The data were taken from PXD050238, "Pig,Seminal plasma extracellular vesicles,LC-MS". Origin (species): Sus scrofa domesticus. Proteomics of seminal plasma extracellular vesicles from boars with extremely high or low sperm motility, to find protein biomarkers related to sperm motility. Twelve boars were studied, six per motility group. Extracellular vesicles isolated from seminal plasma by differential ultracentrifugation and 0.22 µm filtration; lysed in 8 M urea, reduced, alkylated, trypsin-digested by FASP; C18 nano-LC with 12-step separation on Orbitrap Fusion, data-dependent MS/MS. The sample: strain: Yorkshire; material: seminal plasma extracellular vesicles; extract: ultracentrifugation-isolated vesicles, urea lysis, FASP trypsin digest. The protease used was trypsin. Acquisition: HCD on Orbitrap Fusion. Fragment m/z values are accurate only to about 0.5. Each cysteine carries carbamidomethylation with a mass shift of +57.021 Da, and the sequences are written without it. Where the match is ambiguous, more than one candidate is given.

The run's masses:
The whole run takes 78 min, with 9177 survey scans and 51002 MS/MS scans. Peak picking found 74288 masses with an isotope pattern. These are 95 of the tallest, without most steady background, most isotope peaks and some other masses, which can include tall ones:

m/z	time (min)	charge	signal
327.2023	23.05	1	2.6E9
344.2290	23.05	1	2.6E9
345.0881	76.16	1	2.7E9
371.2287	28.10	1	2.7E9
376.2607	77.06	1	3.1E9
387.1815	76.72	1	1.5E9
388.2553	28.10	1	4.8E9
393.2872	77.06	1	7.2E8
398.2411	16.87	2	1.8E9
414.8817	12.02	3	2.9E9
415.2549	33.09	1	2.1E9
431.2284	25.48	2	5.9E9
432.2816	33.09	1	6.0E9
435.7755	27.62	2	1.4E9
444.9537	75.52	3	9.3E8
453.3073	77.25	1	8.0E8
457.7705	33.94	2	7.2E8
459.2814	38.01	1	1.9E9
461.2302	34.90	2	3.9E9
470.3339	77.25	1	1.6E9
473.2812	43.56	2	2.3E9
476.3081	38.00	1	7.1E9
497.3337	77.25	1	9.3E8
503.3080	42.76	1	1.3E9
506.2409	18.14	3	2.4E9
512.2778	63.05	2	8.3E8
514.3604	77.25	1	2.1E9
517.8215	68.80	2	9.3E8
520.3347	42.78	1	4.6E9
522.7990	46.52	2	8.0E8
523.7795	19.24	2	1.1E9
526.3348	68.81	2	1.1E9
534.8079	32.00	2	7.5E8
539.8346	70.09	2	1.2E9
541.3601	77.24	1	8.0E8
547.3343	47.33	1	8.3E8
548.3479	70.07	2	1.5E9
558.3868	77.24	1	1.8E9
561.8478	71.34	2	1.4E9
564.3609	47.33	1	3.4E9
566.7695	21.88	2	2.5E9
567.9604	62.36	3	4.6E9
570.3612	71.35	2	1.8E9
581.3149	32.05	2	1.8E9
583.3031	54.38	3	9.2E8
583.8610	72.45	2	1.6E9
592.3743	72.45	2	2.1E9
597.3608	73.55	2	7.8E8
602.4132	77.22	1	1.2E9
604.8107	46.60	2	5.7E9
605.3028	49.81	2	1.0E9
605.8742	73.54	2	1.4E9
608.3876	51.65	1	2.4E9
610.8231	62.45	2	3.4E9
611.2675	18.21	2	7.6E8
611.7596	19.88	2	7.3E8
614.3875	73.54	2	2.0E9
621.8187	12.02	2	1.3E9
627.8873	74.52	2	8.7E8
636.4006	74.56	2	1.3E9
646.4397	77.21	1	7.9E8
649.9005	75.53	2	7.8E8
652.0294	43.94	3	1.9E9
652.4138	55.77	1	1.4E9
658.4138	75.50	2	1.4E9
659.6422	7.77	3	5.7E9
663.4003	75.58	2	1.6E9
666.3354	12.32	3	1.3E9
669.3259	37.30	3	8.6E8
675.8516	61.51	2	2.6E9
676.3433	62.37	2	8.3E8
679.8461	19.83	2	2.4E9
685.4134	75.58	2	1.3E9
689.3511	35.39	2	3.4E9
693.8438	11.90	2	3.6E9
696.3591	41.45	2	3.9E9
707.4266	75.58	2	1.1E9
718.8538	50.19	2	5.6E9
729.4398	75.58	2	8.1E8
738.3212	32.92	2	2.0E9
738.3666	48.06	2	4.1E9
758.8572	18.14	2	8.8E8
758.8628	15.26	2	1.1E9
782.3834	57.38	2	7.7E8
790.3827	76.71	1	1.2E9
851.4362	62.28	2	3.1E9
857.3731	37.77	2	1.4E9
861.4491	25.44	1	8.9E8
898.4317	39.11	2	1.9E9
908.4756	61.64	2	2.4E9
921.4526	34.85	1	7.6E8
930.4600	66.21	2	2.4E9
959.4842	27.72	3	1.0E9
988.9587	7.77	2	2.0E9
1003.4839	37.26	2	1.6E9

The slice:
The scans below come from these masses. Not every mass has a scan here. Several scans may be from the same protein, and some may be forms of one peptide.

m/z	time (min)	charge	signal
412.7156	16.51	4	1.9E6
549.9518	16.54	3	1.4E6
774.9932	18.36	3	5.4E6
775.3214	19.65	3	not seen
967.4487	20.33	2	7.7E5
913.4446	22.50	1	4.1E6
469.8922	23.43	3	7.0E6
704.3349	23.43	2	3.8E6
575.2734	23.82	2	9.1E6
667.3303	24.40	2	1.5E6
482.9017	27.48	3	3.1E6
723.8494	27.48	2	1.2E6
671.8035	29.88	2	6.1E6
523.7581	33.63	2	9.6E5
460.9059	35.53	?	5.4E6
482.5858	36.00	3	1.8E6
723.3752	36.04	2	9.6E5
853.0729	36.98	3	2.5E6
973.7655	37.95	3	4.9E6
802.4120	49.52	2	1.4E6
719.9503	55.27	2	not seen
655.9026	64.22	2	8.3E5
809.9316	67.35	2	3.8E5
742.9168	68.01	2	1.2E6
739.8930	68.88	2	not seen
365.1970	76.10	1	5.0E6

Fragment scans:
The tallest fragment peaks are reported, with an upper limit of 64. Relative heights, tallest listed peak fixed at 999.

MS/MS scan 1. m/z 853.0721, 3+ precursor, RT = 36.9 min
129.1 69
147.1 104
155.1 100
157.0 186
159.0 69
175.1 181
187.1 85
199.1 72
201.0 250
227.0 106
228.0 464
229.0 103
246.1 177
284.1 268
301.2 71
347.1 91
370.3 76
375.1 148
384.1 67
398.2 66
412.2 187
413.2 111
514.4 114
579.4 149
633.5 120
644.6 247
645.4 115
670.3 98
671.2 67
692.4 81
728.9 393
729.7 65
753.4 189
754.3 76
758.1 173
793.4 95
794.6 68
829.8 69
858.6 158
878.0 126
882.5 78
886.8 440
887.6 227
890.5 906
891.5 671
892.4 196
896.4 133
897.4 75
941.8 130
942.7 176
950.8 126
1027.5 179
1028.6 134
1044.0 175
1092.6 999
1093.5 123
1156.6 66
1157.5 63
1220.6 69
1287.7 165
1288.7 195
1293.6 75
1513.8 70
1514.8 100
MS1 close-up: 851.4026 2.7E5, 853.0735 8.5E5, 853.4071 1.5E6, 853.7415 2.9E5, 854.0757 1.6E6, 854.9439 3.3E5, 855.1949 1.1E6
Fragment assignments:
579.4	y5
692.4	y6 +L
793.4	y7 +T
890.5	y8 +P
1027.5	y9 +H
1287.7	y11 +PY
644.6	y11^2
1513.8	y13 +PE
829.8	y15^2 +GS
886.8	y17^2 +GG
950.8	y18^2 +Q
375.1	b4
882.5	b10-H2O
147.1	a2
157.0	b2-H2O or y1-H2O
175.1	y1 or b2
228.0	b3-H2O or y2-H2O
246.1	b3 or y2
347.1	a4 or y6^2
1028.6	y9 13C
Best match: SSAEPGEQGGGSPEPYHPTLGIYAR (confident)
From: LHFPL tetraspan subfamily member 2 protein (LHFPL2, A0A8D1BUJ0)

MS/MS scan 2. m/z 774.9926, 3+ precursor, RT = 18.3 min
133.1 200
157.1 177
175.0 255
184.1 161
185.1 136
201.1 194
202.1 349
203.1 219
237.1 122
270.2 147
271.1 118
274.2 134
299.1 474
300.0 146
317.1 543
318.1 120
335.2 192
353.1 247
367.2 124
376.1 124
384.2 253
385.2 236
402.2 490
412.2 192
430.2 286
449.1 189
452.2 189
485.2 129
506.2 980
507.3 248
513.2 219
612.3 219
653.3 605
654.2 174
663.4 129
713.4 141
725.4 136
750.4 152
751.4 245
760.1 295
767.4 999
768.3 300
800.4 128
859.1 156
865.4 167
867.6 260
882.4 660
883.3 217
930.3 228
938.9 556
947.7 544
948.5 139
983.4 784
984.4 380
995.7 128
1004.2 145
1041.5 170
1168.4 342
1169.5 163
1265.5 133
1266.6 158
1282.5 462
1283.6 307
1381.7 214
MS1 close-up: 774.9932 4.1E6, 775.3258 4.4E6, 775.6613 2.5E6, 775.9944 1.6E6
Fragment assignments:
175.0	y1 +R
335.2	y2 +C
449.1	y3 +N
506.2	y4 +G
653.3	y5 +F
767.4	y6 +N
384.2	y6^2
882.4	y7 +D
983.4	y8 +T
1168.4	y10 +GQ
1282.5	y11 +N
1381.7	y12 +V
760.1	y13^2 +H
867.6	y15^2 +SQ
947.7	y16^2 +C
1004.2	y17^2 +L
202.1	b3 +GGS
317.1	b4 +D
430.2	b5 +L
1041.5	b10
157.1	y1-H2O
865.4	y7-NH3
1265.5	y11-NH3
184.1	b3-H2O
299.1	b4-H2O
412.2	b5-H2O
402.2	a5
507.3	y4 13C
654.2	y5 13C
768.3	y6 13C
883.3	y7 13C
984.4	y8 13C
1169.5	y10 13C
1283.6	y11 13C
Best match: GGSDLCSQHVNGQTDNFGNCR (confident)
From: A disintegrin and metallopeptidase domain 3-like (LOC100049687, A0A4X1VVS6)

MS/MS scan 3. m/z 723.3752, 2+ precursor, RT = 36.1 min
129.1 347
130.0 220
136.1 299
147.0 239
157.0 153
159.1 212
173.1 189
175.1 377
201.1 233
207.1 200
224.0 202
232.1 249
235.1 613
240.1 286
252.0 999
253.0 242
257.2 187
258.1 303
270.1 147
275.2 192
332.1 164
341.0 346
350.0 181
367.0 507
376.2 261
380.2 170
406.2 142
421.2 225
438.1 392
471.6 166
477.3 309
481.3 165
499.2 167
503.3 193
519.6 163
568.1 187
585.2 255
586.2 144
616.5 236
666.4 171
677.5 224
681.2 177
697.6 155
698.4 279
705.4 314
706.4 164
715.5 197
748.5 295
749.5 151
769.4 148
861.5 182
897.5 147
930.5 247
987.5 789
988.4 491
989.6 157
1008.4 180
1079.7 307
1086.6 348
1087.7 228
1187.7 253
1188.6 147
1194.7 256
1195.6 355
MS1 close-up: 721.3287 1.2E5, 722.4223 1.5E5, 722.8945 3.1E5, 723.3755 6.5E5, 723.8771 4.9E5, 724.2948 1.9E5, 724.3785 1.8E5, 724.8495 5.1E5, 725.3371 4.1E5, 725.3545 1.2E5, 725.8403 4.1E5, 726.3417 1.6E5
Fragment assignments:
147.0	y1 +K
275.2	y2 +Q
376.2	y3 +T
477.3	y4 +T
677.5	y6 +SL
748.5	y7 +A
861.5	y8 +L
1008.4	y9 +F
1079.7	y10 +A
1194.7	y11 +N(deam)
666.4	y12^2 +H
252.0	b2 +NH
367.0	b3 +N(deam)
438.1	b4 +A
585.2	b5 +F
698.4	b6 +L
769.4	b7 +A
129.1	y1-H2O
257.2	y2-H2O
258.1	y2-NH3
235.1	b2-NH3
350.0	b3-NH3
421.2	b4-NH3
568.1	b5-NH3
224.0	a2
749.5	y7 13C
Best match: NHN(deam)AFLASLTTQK (confident)
From: Attractin (ATRN, A0A8D1E8W2)

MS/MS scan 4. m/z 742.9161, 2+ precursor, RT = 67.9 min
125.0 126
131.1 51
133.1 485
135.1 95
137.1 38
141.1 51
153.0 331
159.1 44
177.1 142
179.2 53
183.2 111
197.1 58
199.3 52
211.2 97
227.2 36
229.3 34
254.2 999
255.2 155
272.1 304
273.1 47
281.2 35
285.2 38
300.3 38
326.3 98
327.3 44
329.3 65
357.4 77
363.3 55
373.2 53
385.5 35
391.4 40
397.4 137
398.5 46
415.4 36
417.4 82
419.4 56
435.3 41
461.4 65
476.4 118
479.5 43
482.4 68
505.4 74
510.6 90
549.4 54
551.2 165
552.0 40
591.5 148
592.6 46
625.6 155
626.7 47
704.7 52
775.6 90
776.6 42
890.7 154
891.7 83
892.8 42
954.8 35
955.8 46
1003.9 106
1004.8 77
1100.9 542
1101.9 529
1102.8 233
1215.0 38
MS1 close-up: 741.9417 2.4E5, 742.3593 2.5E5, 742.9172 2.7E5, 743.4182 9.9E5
Fragment assignments:
363.3	y3 +TDK
476.4	y4 +L
591.5	y5 +D
704.7	y6 +I
775.6	y7 +A
890.7	y8 +D
1003.9	y9 +L
1100.9	y10 +P
551.2	y10^2
159.1	b2 +GT
272.1	b3 +L
385.5	b4 +L
482.4	b5 +P
254.2	b3-H2O
131.1	a2
357.4	a4
592.6	y5 13C
776.6	y7 13C
891.7	y8 13C
1004.8	y9 13C
Best match: GTLLPLDAIDLTDK (confident)
From: Apoptosis-associated speck-like protein containing a CARD (PYCARD, A0A0B8RTB5)

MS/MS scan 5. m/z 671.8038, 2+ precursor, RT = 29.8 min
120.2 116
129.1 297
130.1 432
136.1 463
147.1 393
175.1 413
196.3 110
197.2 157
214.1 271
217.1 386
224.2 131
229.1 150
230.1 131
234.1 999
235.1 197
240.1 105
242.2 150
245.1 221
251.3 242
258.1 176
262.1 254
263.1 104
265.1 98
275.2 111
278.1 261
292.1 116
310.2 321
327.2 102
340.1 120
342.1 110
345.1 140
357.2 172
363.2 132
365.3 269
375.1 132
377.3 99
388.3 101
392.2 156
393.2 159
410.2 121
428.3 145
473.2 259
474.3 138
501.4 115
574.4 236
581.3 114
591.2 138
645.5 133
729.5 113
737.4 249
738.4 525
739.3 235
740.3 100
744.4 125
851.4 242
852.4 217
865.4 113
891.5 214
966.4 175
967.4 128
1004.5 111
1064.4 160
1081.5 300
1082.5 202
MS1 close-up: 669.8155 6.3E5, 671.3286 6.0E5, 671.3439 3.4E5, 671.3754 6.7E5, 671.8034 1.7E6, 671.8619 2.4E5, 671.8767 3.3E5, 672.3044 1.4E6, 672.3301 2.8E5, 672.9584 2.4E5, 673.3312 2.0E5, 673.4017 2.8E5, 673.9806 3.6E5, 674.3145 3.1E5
Fragment assignments:
147.1	y1 +K
310.2	y2 +Y
473.2	y3 +Y
574.4	y4 +T
737.4	y5 +Y
865.4	y6 +Q
966.4	y7 +T
1081.5	y8 +D
262.1	b2 +NF
377.3	b3 +D
129.1	y1-H2O
130.1	y1-NH3
292.1	y2-H2O
1064.4	y8-NH3
245.1	b2-NH3
234.1	a2
120.2	imm. F
136.1	imm. Y
967.4	y7 13C
1082.5	y8 13C
Best match: NFDTQYTYYK (confident)
From: A disintegrin and metallopeptidase domain 3-like (LOC100049687, A0A4X1VVS6)

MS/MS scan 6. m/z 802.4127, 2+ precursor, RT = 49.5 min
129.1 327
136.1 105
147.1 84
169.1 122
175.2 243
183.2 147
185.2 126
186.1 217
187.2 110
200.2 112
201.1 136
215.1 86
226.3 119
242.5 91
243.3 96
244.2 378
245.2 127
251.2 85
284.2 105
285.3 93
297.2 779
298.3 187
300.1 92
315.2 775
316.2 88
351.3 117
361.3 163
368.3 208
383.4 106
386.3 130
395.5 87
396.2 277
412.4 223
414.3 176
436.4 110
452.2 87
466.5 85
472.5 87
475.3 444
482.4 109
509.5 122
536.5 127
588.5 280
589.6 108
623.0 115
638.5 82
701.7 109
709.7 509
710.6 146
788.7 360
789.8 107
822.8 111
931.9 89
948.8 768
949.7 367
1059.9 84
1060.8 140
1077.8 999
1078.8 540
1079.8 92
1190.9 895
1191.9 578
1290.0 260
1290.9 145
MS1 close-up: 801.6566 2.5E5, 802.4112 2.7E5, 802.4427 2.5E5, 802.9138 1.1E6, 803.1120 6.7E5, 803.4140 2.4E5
Fragment assignments:
175.2	y1 +R
361.3	y3 +SV
475.3	y4 +N
588.5	y5 +I
701.7	y6 +L
788.7	y7 +S
948.8	y8 +C
1077.8	y9 +E
1190.9	y10 +L
1290.0	y11 +V
709.7	y12^2 +Q
315.2	b3 +EGQ
414.3	b4 +V
169.1	b2-H2O
297.2	b3-H2O
396.2	b4-H2O
509.5	b5-H2O
638.5	b6-H2O
386.3	a4
589.6	y5 13C
789.8	y7 13C
949.7	y8 13C
1078.8	y9 13C
1191.9	y10 13C
1290.9	y11 13C
Best match: EGQVLECSLINSVR (confident)
From: 1-phosphatidylinositol 4,5-bisphosphate phosphodiesterase (PLCB4, A0A287A266)

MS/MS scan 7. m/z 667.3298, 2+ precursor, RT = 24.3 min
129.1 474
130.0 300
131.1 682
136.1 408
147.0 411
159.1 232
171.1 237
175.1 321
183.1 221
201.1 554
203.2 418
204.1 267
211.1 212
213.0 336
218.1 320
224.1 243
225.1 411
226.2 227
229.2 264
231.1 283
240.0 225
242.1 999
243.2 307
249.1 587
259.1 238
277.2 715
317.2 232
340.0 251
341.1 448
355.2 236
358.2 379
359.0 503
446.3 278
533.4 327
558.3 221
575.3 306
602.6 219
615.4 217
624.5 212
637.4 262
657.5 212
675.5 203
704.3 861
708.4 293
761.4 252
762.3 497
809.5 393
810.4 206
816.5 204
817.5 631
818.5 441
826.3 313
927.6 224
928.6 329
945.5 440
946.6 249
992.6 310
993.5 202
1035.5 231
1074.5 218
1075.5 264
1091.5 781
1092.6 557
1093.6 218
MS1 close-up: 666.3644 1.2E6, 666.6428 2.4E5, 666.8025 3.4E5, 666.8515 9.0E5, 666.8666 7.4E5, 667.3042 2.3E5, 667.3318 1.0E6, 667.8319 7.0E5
Fragment assignments:
147.0	y1 +K
218.1	y2 +A
317.2	y3 +V
446.3	y4 +E
575.3	y5 +E
704.3	y6 +E
817.5	y7 +I
945.5	y8 +Q
1074.5	y9 +E
159.1	b2 +AS
129.1	y1-H2O
558.3	y5-NH3
242.1	b3-H2O
131.1	a2
946.6	y8 13C
Best match: ASTEQIEEEVAK (confident)
From: Histidine--tRNA ligase, cytoplasmic (HARS1, A0A8D1BH34)

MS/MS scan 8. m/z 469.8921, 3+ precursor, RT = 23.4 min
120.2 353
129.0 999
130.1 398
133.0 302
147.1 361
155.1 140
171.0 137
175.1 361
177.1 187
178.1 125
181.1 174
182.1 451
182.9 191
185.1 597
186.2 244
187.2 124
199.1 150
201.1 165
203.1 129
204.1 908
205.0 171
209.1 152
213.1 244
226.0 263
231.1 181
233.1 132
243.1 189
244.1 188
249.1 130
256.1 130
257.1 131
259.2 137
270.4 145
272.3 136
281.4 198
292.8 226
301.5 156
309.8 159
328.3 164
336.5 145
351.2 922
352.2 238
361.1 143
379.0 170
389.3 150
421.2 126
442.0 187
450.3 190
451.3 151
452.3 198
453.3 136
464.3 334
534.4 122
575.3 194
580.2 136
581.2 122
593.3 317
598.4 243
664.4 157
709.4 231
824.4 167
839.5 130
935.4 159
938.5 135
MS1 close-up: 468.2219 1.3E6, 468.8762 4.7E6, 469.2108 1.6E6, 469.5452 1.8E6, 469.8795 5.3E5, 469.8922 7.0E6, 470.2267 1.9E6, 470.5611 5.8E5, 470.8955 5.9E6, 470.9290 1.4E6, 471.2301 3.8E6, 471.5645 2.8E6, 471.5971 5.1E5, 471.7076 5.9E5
Fragment assignments:
147.1	y1 +K
204.1	y2 +G
351.2	y3 +F
464.3	y4 +L
593.3	y5 +E
664.4	y6 +A
824.4	y7 +C
598.4	y10^2 +DKQ
213.1	b2 +DP
292.8	b5^2 +DKQ
129.0	y1-H2O
575.3	y5-H2O
185.1	a2
120.2	imm. F
352.2	y3 13C
Best match: DPDKQCAELFGK (confident)
From: A disintegrin and metallopeptidase domain 3-like (LOC100049687, A0A4X1VVS6)

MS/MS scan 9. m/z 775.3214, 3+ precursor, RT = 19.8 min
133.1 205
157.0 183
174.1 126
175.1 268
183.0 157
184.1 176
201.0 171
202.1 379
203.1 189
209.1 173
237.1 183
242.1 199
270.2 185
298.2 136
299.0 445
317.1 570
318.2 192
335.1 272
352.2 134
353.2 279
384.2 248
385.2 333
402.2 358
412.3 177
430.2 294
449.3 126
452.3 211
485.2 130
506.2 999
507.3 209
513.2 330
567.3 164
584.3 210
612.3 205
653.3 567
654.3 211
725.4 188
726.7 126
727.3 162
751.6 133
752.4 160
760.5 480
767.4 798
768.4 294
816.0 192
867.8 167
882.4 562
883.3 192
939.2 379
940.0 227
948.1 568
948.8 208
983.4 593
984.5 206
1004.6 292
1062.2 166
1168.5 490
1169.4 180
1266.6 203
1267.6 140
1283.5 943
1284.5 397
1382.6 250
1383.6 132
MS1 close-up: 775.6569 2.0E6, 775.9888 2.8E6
Against scan 2, this peptide measures about 0.99 Da heavier. Shared peaks include scan 2's y6^2, y7, y8, y10, y13^2, y15^2, y16^2 and y17^2.
Fragment assignments:
175.1	y1 +R
335.1	y2 +C
449.3	y3 +N
506.2	y4 +G
653.3	y5 +F
767.4	y6 +N
384.2	y6^2
882.4	y7 +D
983.4	y8 +T
1168.5	y10 +GQ
1283.5	y11 +N(deam)
1382.6	y12 +V
760.5	y13^2 +H
867.8	y15^2 +SQ
948.1	y16^2 +C
1004.6	y17^2 +L
1062.2	y18^2 +D
202.1	b3 +GGS
317.1	b4 +D
430.2	b5 +L
157.0	y1-H2O
184.1	b3-H2O
299.0	b4-H2O
174.1	a3
402.2	a5
507.3	y4 13C
654.3	y5 13C
768.4	y6 13C
883.3	y7 13C
984.5	y8 13C
1169.4	y10 13C
1284.5	y11 13C
1383.6	y12 13C
Best match: GGSDLCSQHVN(deam)GQTDNFGNCR (fairly confident)
From: A disintegrin and metallopeptidase domain 3-like (LOC100049687, A0A4X1VVS6)

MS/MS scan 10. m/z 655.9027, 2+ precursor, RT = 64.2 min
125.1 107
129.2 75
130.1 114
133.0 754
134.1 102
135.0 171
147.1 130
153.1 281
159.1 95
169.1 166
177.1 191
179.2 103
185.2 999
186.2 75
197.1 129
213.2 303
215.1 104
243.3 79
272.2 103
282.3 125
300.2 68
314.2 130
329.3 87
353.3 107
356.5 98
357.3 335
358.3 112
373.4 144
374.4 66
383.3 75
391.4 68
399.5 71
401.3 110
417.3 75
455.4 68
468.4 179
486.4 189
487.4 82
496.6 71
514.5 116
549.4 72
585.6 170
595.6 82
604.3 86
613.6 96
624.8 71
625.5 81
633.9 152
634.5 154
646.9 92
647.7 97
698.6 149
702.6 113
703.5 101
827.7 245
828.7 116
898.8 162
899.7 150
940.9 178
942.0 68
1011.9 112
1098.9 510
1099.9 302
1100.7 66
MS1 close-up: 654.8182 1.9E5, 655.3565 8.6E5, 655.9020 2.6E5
Fragment assignments:
147.1	y1 +K
357.3	y3 +PI
486.4	y4 +E
585.6	y5 +V
698.6	y6 +L
827.7	y7 +E
940.9	y8 +L
1011.9	y9 +A
1098.9	y10 +S
213.2	b2 +VI
300.2	b3 +S
613.6	b6 +ALE
129.2	y1-H2O
243.3	y2-NH3
468.4	y4-H2O
282.3	b3-H2O
353.3	b4-H2O
595.6	b6-H2O
185.2	a2
272.2	a3
646.9	parent-H2O^2
358.3	y3 13C
487.4	y4 13C
828.7	y7 13C
942.0	y8 13C
1099.9	y10 13C
Best match: VISALELVEPIK (confident)
From: Prosaposin (A0A8D1VTM6)

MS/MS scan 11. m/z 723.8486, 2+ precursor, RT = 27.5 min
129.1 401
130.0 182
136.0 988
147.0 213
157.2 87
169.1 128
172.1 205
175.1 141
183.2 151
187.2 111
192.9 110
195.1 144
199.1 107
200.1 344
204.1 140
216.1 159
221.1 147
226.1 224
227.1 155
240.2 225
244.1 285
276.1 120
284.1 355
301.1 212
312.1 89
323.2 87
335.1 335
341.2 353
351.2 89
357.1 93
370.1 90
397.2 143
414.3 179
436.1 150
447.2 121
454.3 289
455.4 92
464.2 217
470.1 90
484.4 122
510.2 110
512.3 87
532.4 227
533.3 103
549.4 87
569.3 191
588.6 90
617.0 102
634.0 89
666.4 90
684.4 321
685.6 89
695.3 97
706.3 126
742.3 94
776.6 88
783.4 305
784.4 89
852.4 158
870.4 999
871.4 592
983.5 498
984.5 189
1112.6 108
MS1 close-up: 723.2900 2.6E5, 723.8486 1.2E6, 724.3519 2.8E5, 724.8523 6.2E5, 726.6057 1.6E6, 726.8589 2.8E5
Fragment assignments:
147.0	y1 +K
284.1	y2 +H
341.2	y3 +G
454.3	y4 +L
569.3	y5 +D
684.4	y6 +D
783.4	y7 +V
870.4	y8 +S
983.5	y9 +L
1112.6	y10 +E
221.1	b2 +YG
335.1	b3 +N
464.2	b4 +E
129.1	y1-H2O
323.2	y3-H2O
852.4	y8-H2O
447.2	b4-NH3
455.4	y4 13C
784.4	y7 13C
871.4	y8 13C
984.5	y9 13C
Best match: YGNELSVDDLGHK (confident)
From: 1-phosphatidylinositol 4,5-bisphosphate phosphodiesterase (PLCB4, A0A287A266)

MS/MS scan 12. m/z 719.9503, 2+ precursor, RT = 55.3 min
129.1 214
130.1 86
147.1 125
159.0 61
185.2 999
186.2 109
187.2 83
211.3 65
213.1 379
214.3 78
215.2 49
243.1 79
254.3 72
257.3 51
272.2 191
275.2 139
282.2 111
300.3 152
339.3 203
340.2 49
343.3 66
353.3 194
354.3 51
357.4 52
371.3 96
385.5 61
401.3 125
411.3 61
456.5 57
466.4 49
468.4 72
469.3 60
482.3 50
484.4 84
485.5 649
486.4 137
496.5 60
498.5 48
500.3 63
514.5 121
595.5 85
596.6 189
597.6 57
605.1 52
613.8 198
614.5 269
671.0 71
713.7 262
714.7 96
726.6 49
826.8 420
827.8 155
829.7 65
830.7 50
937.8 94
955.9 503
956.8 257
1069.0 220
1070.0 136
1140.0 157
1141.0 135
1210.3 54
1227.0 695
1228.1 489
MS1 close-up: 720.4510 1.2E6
Against scan 10, the neutral mass is about 128.10 Da heavier. Recurring here: that scan's b2, b3 and y1. Shifted by that mass: scan 10's y3 to 485.5 (y4 here), y4 to 614.5 (y5 here), y5 to 713.7 (y6 here), y6 to 826.8 (y7 here), y7 to 955.9 (y8 here).
Fragment assignments:
147.1	y1 +K
485.5	y4 +PIK
614.5	y5 +E
713.7	y6 +V
357.4	y6^2
826.8	y7 +L
955.9	y8 +E
1069.0	y9 +L
1140.0	y10 +A
1227.0	y11 +S
213.1	b2 +VI
300.3	b3 +S
371.3	b4 +A
484.4	b5 +L
726.6	b7 +EL
257.3	y2-H2O
596.6	y5-H2O
605.1	y11-H2O^2
282.2	b3-H2O
353.3	b4-H2O
466.4	b5-H2O
595.5	b6-H2O
185.2	a2
343.3	a4
456.5	a5
354.3	b4-H2O 13C
486.4	y4 13C
714.7	y6 13C
827.8	y7 13C
956.8	y8 13C
1070.0	y9 13C
1141.0	y10 13C
1228.1	y11 13C
Best match: VISALELVEPIKK (confident)
From: Prosaposin (A0A8D1VTM6)

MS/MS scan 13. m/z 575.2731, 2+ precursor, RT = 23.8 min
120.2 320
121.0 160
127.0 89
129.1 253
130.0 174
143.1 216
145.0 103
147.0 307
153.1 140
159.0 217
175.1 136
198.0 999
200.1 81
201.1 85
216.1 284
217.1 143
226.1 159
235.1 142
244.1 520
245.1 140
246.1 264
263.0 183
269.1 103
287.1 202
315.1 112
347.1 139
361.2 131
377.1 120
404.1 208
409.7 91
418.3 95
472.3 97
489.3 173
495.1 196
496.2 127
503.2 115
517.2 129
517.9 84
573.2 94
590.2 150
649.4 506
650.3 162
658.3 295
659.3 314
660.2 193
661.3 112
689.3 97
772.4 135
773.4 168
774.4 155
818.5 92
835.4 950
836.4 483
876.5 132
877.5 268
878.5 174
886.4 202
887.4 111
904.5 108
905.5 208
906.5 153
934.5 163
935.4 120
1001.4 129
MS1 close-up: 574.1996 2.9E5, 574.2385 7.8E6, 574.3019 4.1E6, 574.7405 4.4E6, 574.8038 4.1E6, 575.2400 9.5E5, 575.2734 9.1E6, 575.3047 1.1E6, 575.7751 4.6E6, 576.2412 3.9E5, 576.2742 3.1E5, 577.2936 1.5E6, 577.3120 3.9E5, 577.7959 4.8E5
Fragment assignments:
147.0	y1 +K
246.1	y2 +V
361.2	y3 +N(deam)
489.3	y4 +Q
649.4	y5 +C
835.4	y6 +W
418.3	y6^2
934.5	y7 +V
145.0	b2 +GS
216.1	b3 +A
315.1	b4 +V
904.5	b8
129.1	y1-H2O
472.3	y4-NH3
127.0	b2-H2O
198.0	b3-H2O
886.4	b8-H2O
287.1	a4
159.0	imm. W
650.3	y5 13C
836.4	y6 13C
935.4	y7 13C
Best match: GSAVWCQN(deam)VK (confident)
From: Prosaposin (A0A8D1VTM6)

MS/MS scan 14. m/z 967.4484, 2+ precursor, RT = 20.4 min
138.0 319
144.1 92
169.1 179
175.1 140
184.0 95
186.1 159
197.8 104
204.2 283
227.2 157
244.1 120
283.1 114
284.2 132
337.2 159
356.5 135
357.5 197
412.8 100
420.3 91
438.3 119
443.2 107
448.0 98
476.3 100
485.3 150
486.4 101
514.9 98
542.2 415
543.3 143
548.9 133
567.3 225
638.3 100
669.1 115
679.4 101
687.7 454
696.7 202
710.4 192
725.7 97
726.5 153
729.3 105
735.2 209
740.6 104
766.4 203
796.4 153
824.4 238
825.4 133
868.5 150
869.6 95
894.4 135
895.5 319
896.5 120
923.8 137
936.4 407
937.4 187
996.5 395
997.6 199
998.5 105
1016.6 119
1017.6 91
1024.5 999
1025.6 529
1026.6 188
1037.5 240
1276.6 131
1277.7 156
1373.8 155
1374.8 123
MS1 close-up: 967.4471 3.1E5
Fragment assignments: no ion series assigned
Best match: unknown

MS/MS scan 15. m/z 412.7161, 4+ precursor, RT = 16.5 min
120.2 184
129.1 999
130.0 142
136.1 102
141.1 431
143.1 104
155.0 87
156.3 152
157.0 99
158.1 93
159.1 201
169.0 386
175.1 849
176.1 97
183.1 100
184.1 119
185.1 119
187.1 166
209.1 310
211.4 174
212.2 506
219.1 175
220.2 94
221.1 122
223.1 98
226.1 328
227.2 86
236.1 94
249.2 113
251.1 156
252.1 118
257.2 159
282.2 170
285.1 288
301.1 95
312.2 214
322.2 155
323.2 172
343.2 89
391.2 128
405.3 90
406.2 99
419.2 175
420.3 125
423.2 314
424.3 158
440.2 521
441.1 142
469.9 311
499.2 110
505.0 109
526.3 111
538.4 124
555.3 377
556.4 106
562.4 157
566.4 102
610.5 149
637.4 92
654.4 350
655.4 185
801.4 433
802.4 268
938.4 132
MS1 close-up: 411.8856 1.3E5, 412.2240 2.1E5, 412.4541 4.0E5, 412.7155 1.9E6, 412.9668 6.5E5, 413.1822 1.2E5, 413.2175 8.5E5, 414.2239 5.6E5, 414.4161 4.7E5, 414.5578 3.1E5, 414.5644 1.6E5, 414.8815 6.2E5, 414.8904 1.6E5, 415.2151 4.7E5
Fragment assignments:
175.1	y1 +R
312.2	y2 +H
440.2	y3 +Q
555.3	y4 +D
654.4	y5 +V
801.4	y6 +F
938.4	y7 +H
469.9	y7^2
610.5	y10^2 +PAL
187.1	b2 +AD
301.1	b3 +N
423.2	y3-NH3
169.0	b2-H2O
159.1	a2
526.3	b5 or y8^2
120.2	imm. F
441.1	y3 13C
556.4	y4 13C
655.4	y5 13C
802.4	y6 13C
Best match: ADNKPALHFVDQHR (confident)
From: Apoptosis-associated speck-like protein containing a CARD (PYCARD, A0A0B8RTB5)

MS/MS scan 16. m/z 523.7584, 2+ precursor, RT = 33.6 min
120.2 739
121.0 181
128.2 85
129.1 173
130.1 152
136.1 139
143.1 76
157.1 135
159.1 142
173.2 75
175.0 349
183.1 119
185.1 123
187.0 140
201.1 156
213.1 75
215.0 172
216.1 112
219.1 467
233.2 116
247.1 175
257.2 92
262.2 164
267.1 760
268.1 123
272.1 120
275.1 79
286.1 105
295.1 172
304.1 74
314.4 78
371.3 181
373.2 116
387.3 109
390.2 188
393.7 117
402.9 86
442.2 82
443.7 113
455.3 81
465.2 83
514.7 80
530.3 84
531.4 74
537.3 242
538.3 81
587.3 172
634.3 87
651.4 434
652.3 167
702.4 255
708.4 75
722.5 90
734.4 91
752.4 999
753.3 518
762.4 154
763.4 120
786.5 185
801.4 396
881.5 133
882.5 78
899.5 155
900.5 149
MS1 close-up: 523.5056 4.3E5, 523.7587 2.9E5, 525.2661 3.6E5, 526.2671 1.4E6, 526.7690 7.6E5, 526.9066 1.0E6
Fragment assignments:
175.0	y1 +R
262.2	y2 +S
390.2	y3 +Q
537.3	y4 +F
651.4	y5 +N
752.4	y6 +T
899.5	y7 +F
295.1	b2 +FF
157.1	y1-H2O
373.2	y3-NH3
634.3	y5-NH3
734.4	y6-H2O
267.1	a2
514.7	parent-H2O^2
538.3	y4 13C
652.3	y5 13C
753.3	y6 13C
Best match: FFTNFQSR (confident)
From: Pyridoxine-5'-phosphate oxidase (PNPO, A0A4X1UJ47)

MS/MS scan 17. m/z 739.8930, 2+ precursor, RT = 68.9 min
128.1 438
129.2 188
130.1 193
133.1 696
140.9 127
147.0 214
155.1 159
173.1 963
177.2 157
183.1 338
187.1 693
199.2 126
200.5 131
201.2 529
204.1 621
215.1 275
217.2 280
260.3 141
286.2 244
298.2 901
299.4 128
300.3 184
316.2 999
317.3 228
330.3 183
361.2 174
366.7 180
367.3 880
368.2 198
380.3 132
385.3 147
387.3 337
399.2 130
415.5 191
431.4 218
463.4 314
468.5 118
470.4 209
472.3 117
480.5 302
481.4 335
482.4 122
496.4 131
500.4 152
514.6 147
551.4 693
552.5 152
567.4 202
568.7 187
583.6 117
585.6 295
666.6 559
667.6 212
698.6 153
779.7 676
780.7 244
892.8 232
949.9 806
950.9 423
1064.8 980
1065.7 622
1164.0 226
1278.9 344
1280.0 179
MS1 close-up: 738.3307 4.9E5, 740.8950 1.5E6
Fragment assignments:
204.1	y2 +GK
367.3	y3 +Y
480.5	y4 +L
551.4	y5 +A
666.6	y6 +D
779.7	y7 +L
892.8	y8 +L
949.9	y9 +G
1064.8	y10 +D
1164.0	y11 +V
1278.9	y12 +D
201.2	b2 +VT
316.2	b3 +D
415.5	b4 +V
173.1	a2
368.2	y3 13C
552.5	y5 13C
667.6	y6 13C
780.7	y7 13C
950.9	y9 13C
1065.7	y10 13C
1280.0	y12 13C
Best match: VTDVDGLLDALYGK (confident)
From: Apoptosis-associated speck-like protein containing a CARD (PYCARD, A0A0B8RTB5)

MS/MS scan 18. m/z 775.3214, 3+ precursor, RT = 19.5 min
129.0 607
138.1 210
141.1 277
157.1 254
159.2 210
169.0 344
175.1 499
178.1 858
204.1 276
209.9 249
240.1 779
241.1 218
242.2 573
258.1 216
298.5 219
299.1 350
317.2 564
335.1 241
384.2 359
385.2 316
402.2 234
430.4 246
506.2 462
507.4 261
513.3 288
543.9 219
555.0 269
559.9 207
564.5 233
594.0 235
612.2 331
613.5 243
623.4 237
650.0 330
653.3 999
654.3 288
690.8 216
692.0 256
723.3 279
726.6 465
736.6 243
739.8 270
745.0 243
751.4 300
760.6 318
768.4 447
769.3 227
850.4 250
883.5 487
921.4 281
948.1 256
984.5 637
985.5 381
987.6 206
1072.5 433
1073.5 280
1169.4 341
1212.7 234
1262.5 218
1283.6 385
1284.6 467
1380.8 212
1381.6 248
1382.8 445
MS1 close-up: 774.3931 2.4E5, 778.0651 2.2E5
Same precursor as scan 9 and at about the same time. A modification may sit on another residue here, which would move the fragments between the two sites. The peaks in common include scan 9's y1, y2, y4, y5, y11, y12, y13^2 and y16^2.
Fragment assignments:
175.1	y1 +R
335.1	y2 +C
506.2	y4 +GN
653.3	y5 +F
768.4	y6 +N(deam)
883.5	y7 +D
984.5	y8 +T
1169.4	y10 +GQ
1283.6	y11 +N
1382.8	y12 +V
692.0	y12^2
760.6	y13^2 +H
948.1	y16^2 +CSQ
317.2	b4
430.4	b5 +L
1212.7	b12
299.1	b4-H2O
402.2	a5
654.3	y5 13C
769.3	y6 13C
985.5	y8 13C
Best match: GGSDLCSQHVNGQTDN(deam)FGNCR (fairly confident); else GGSDLCSQHVNGQTDNFGN(deam)CR (doubtful)
From: A disintegrin and metallopeptidase domain 3-like (LOC100049687, A0A4X1VVS6)

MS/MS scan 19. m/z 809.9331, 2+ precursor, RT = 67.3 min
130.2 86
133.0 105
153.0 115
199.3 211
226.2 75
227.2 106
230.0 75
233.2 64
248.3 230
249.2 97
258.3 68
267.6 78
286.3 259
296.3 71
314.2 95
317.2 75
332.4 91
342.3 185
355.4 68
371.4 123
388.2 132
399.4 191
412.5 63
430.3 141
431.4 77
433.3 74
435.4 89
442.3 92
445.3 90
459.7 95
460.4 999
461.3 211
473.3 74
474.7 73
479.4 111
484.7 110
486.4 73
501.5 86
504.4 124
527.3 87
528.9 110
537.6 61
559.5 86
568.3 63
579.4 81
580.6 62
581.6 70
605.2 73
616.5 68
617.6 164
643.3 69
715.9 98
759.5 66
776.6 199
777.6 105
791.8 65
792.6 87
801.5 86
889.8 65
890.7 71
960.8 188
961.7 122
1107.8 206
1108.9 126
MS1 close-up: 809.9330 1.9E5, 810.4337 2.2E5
Fragment assignments:
248.3	y2 +TK
460.4	y4 +PD
559.5	y5 +V
616.5	y6 +G
776.6	y7 +C
889.8	y8 +I
445.3	y8^2
960.8	y9 +A
1107.8	y10 +F
227.2	b2 +IL
342.3	b3 +D
399.4	b4 +G
130.2	y1-NH3
442.3	y4-H2O
759.5	y7-NH3
199.3	a2
314.2	a3
371.4	a4
461.3	y4 13C
777.6	y7 13C
961.7	y9 13C
1108.9	y10 13C
Best match: ILDGLFAICGVPDTK (confident)
From: Histidine--tRNA ligase, cytoplasmic (HARS1, A0A8D1BH34)

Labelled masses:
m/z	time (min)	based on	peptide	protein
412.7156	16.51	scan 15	ADNKPALHFVDQHR	PYCARD
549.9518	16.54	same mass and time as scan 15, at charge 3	ADNKPALHFVDQHR	PYCARD
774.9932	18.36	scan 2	GGSDLCSQHVNGQTDNFGNCR	A disintegrin and metallopeptidase domain 3-like (A0A4X1VVS6)
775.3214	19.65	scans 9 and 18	GGSDLCSQHVN(deam)GQTDNFGNCR	A disintegrin and metallopeptidase domain 3-like (A0A4X1VVS6)
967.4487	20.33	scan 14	not assigned	-
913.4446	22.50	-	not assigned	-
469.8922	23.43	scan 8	DPDKQCAELFGK	A disintegrin and metallopeptidase domain 3-like (A0A4X1VVS6)
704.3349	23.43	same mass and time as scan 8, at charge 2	DPDKQCAELFGK	A disintegrin and metallopeptidase domain 3-like (A0A4X1VVS6)
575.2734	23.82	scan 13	GSAVWCQN(deam)VK	Prosaposin (A0A8D1VTM6)
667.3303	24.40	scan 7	ASTEQIEEEVAK	HARS1
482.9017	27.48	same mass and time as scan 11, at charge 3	YGNELSVDDLGHK	PLCB4
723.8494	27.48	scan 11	YGNELSVDDLGHK	PLCB4
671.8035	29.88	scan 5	NFDTQYTYYK	A disintegrin and metallopeptidase domain 3-like (A0A4X1VVS6)
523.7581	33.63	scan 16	FFTNFQSR	PNPO
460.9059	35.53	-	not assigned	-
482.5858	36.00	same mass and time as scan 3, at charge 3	NHN(deam)AFLASLTTQK	ATRN
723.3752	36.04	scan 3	NHN(deam)AFLASLTTQK	ATRN
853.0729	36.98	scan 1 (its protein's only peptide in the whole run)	SSAEPGEQGGGSPEPYHPTLGIYAR	LHFPL2 (rests on one peptide)
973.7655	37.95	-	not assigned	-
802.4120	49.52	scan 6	EGQVLECSLINSVR	PLCB4
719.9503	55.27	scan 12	VISALELVEPIKK	Prosaposin (A0A8D1VTM6)
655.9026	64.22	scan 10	VISALELVEPIK	Prosaposin (A0A8D1VTM6)
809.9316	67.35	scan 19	ILDGLFAICGVPDTK	HARS1
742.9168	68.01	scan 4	GTLLPLDAIDLTDK	PYCARD
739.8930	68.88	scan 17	VTDVDGLLDALYGK	PYCARD
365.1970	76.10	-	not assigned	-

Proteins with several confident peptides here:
- Scans 2, 5, 8, 9 and 18: 3 peptides of A disintegrin and metallopeptidase domain 3-like (LOC100049687, A0A4X1VVS6). These scans cover residues 501-512, 516-536 and 564-573 of its 750 residues.
- Scans 4, 15 and 17: 3 peptides of Apoptosis-associated speck-like protein containing a CARD (PYCARD, A0A0B8RTB5). These scans cover residues 42-55, 107-120 and 127-140 of its 196 residues.
- Scans 6 and 11: 2 peptides of 1-phosphatidylinositol 4,5-bisphosphate phosphodiesterase (PLCB4, A0A287A266). These scans cover residues 56-69 and 516-528 of its 1228 residues.
- Scans 7 and 19: 2 peptides of Histidine--tRNA ligase, cytoplasmic (HARS1, A0A8D1BH34). These scans cover residues 26-37 and 216-230 of its 536 residues.
- Scans 10, 12 and 13: 3 peptides of Prosaposin (A0A8D1VTM6). These scans cover residues 79-88 and 324-336 of its 556 residues.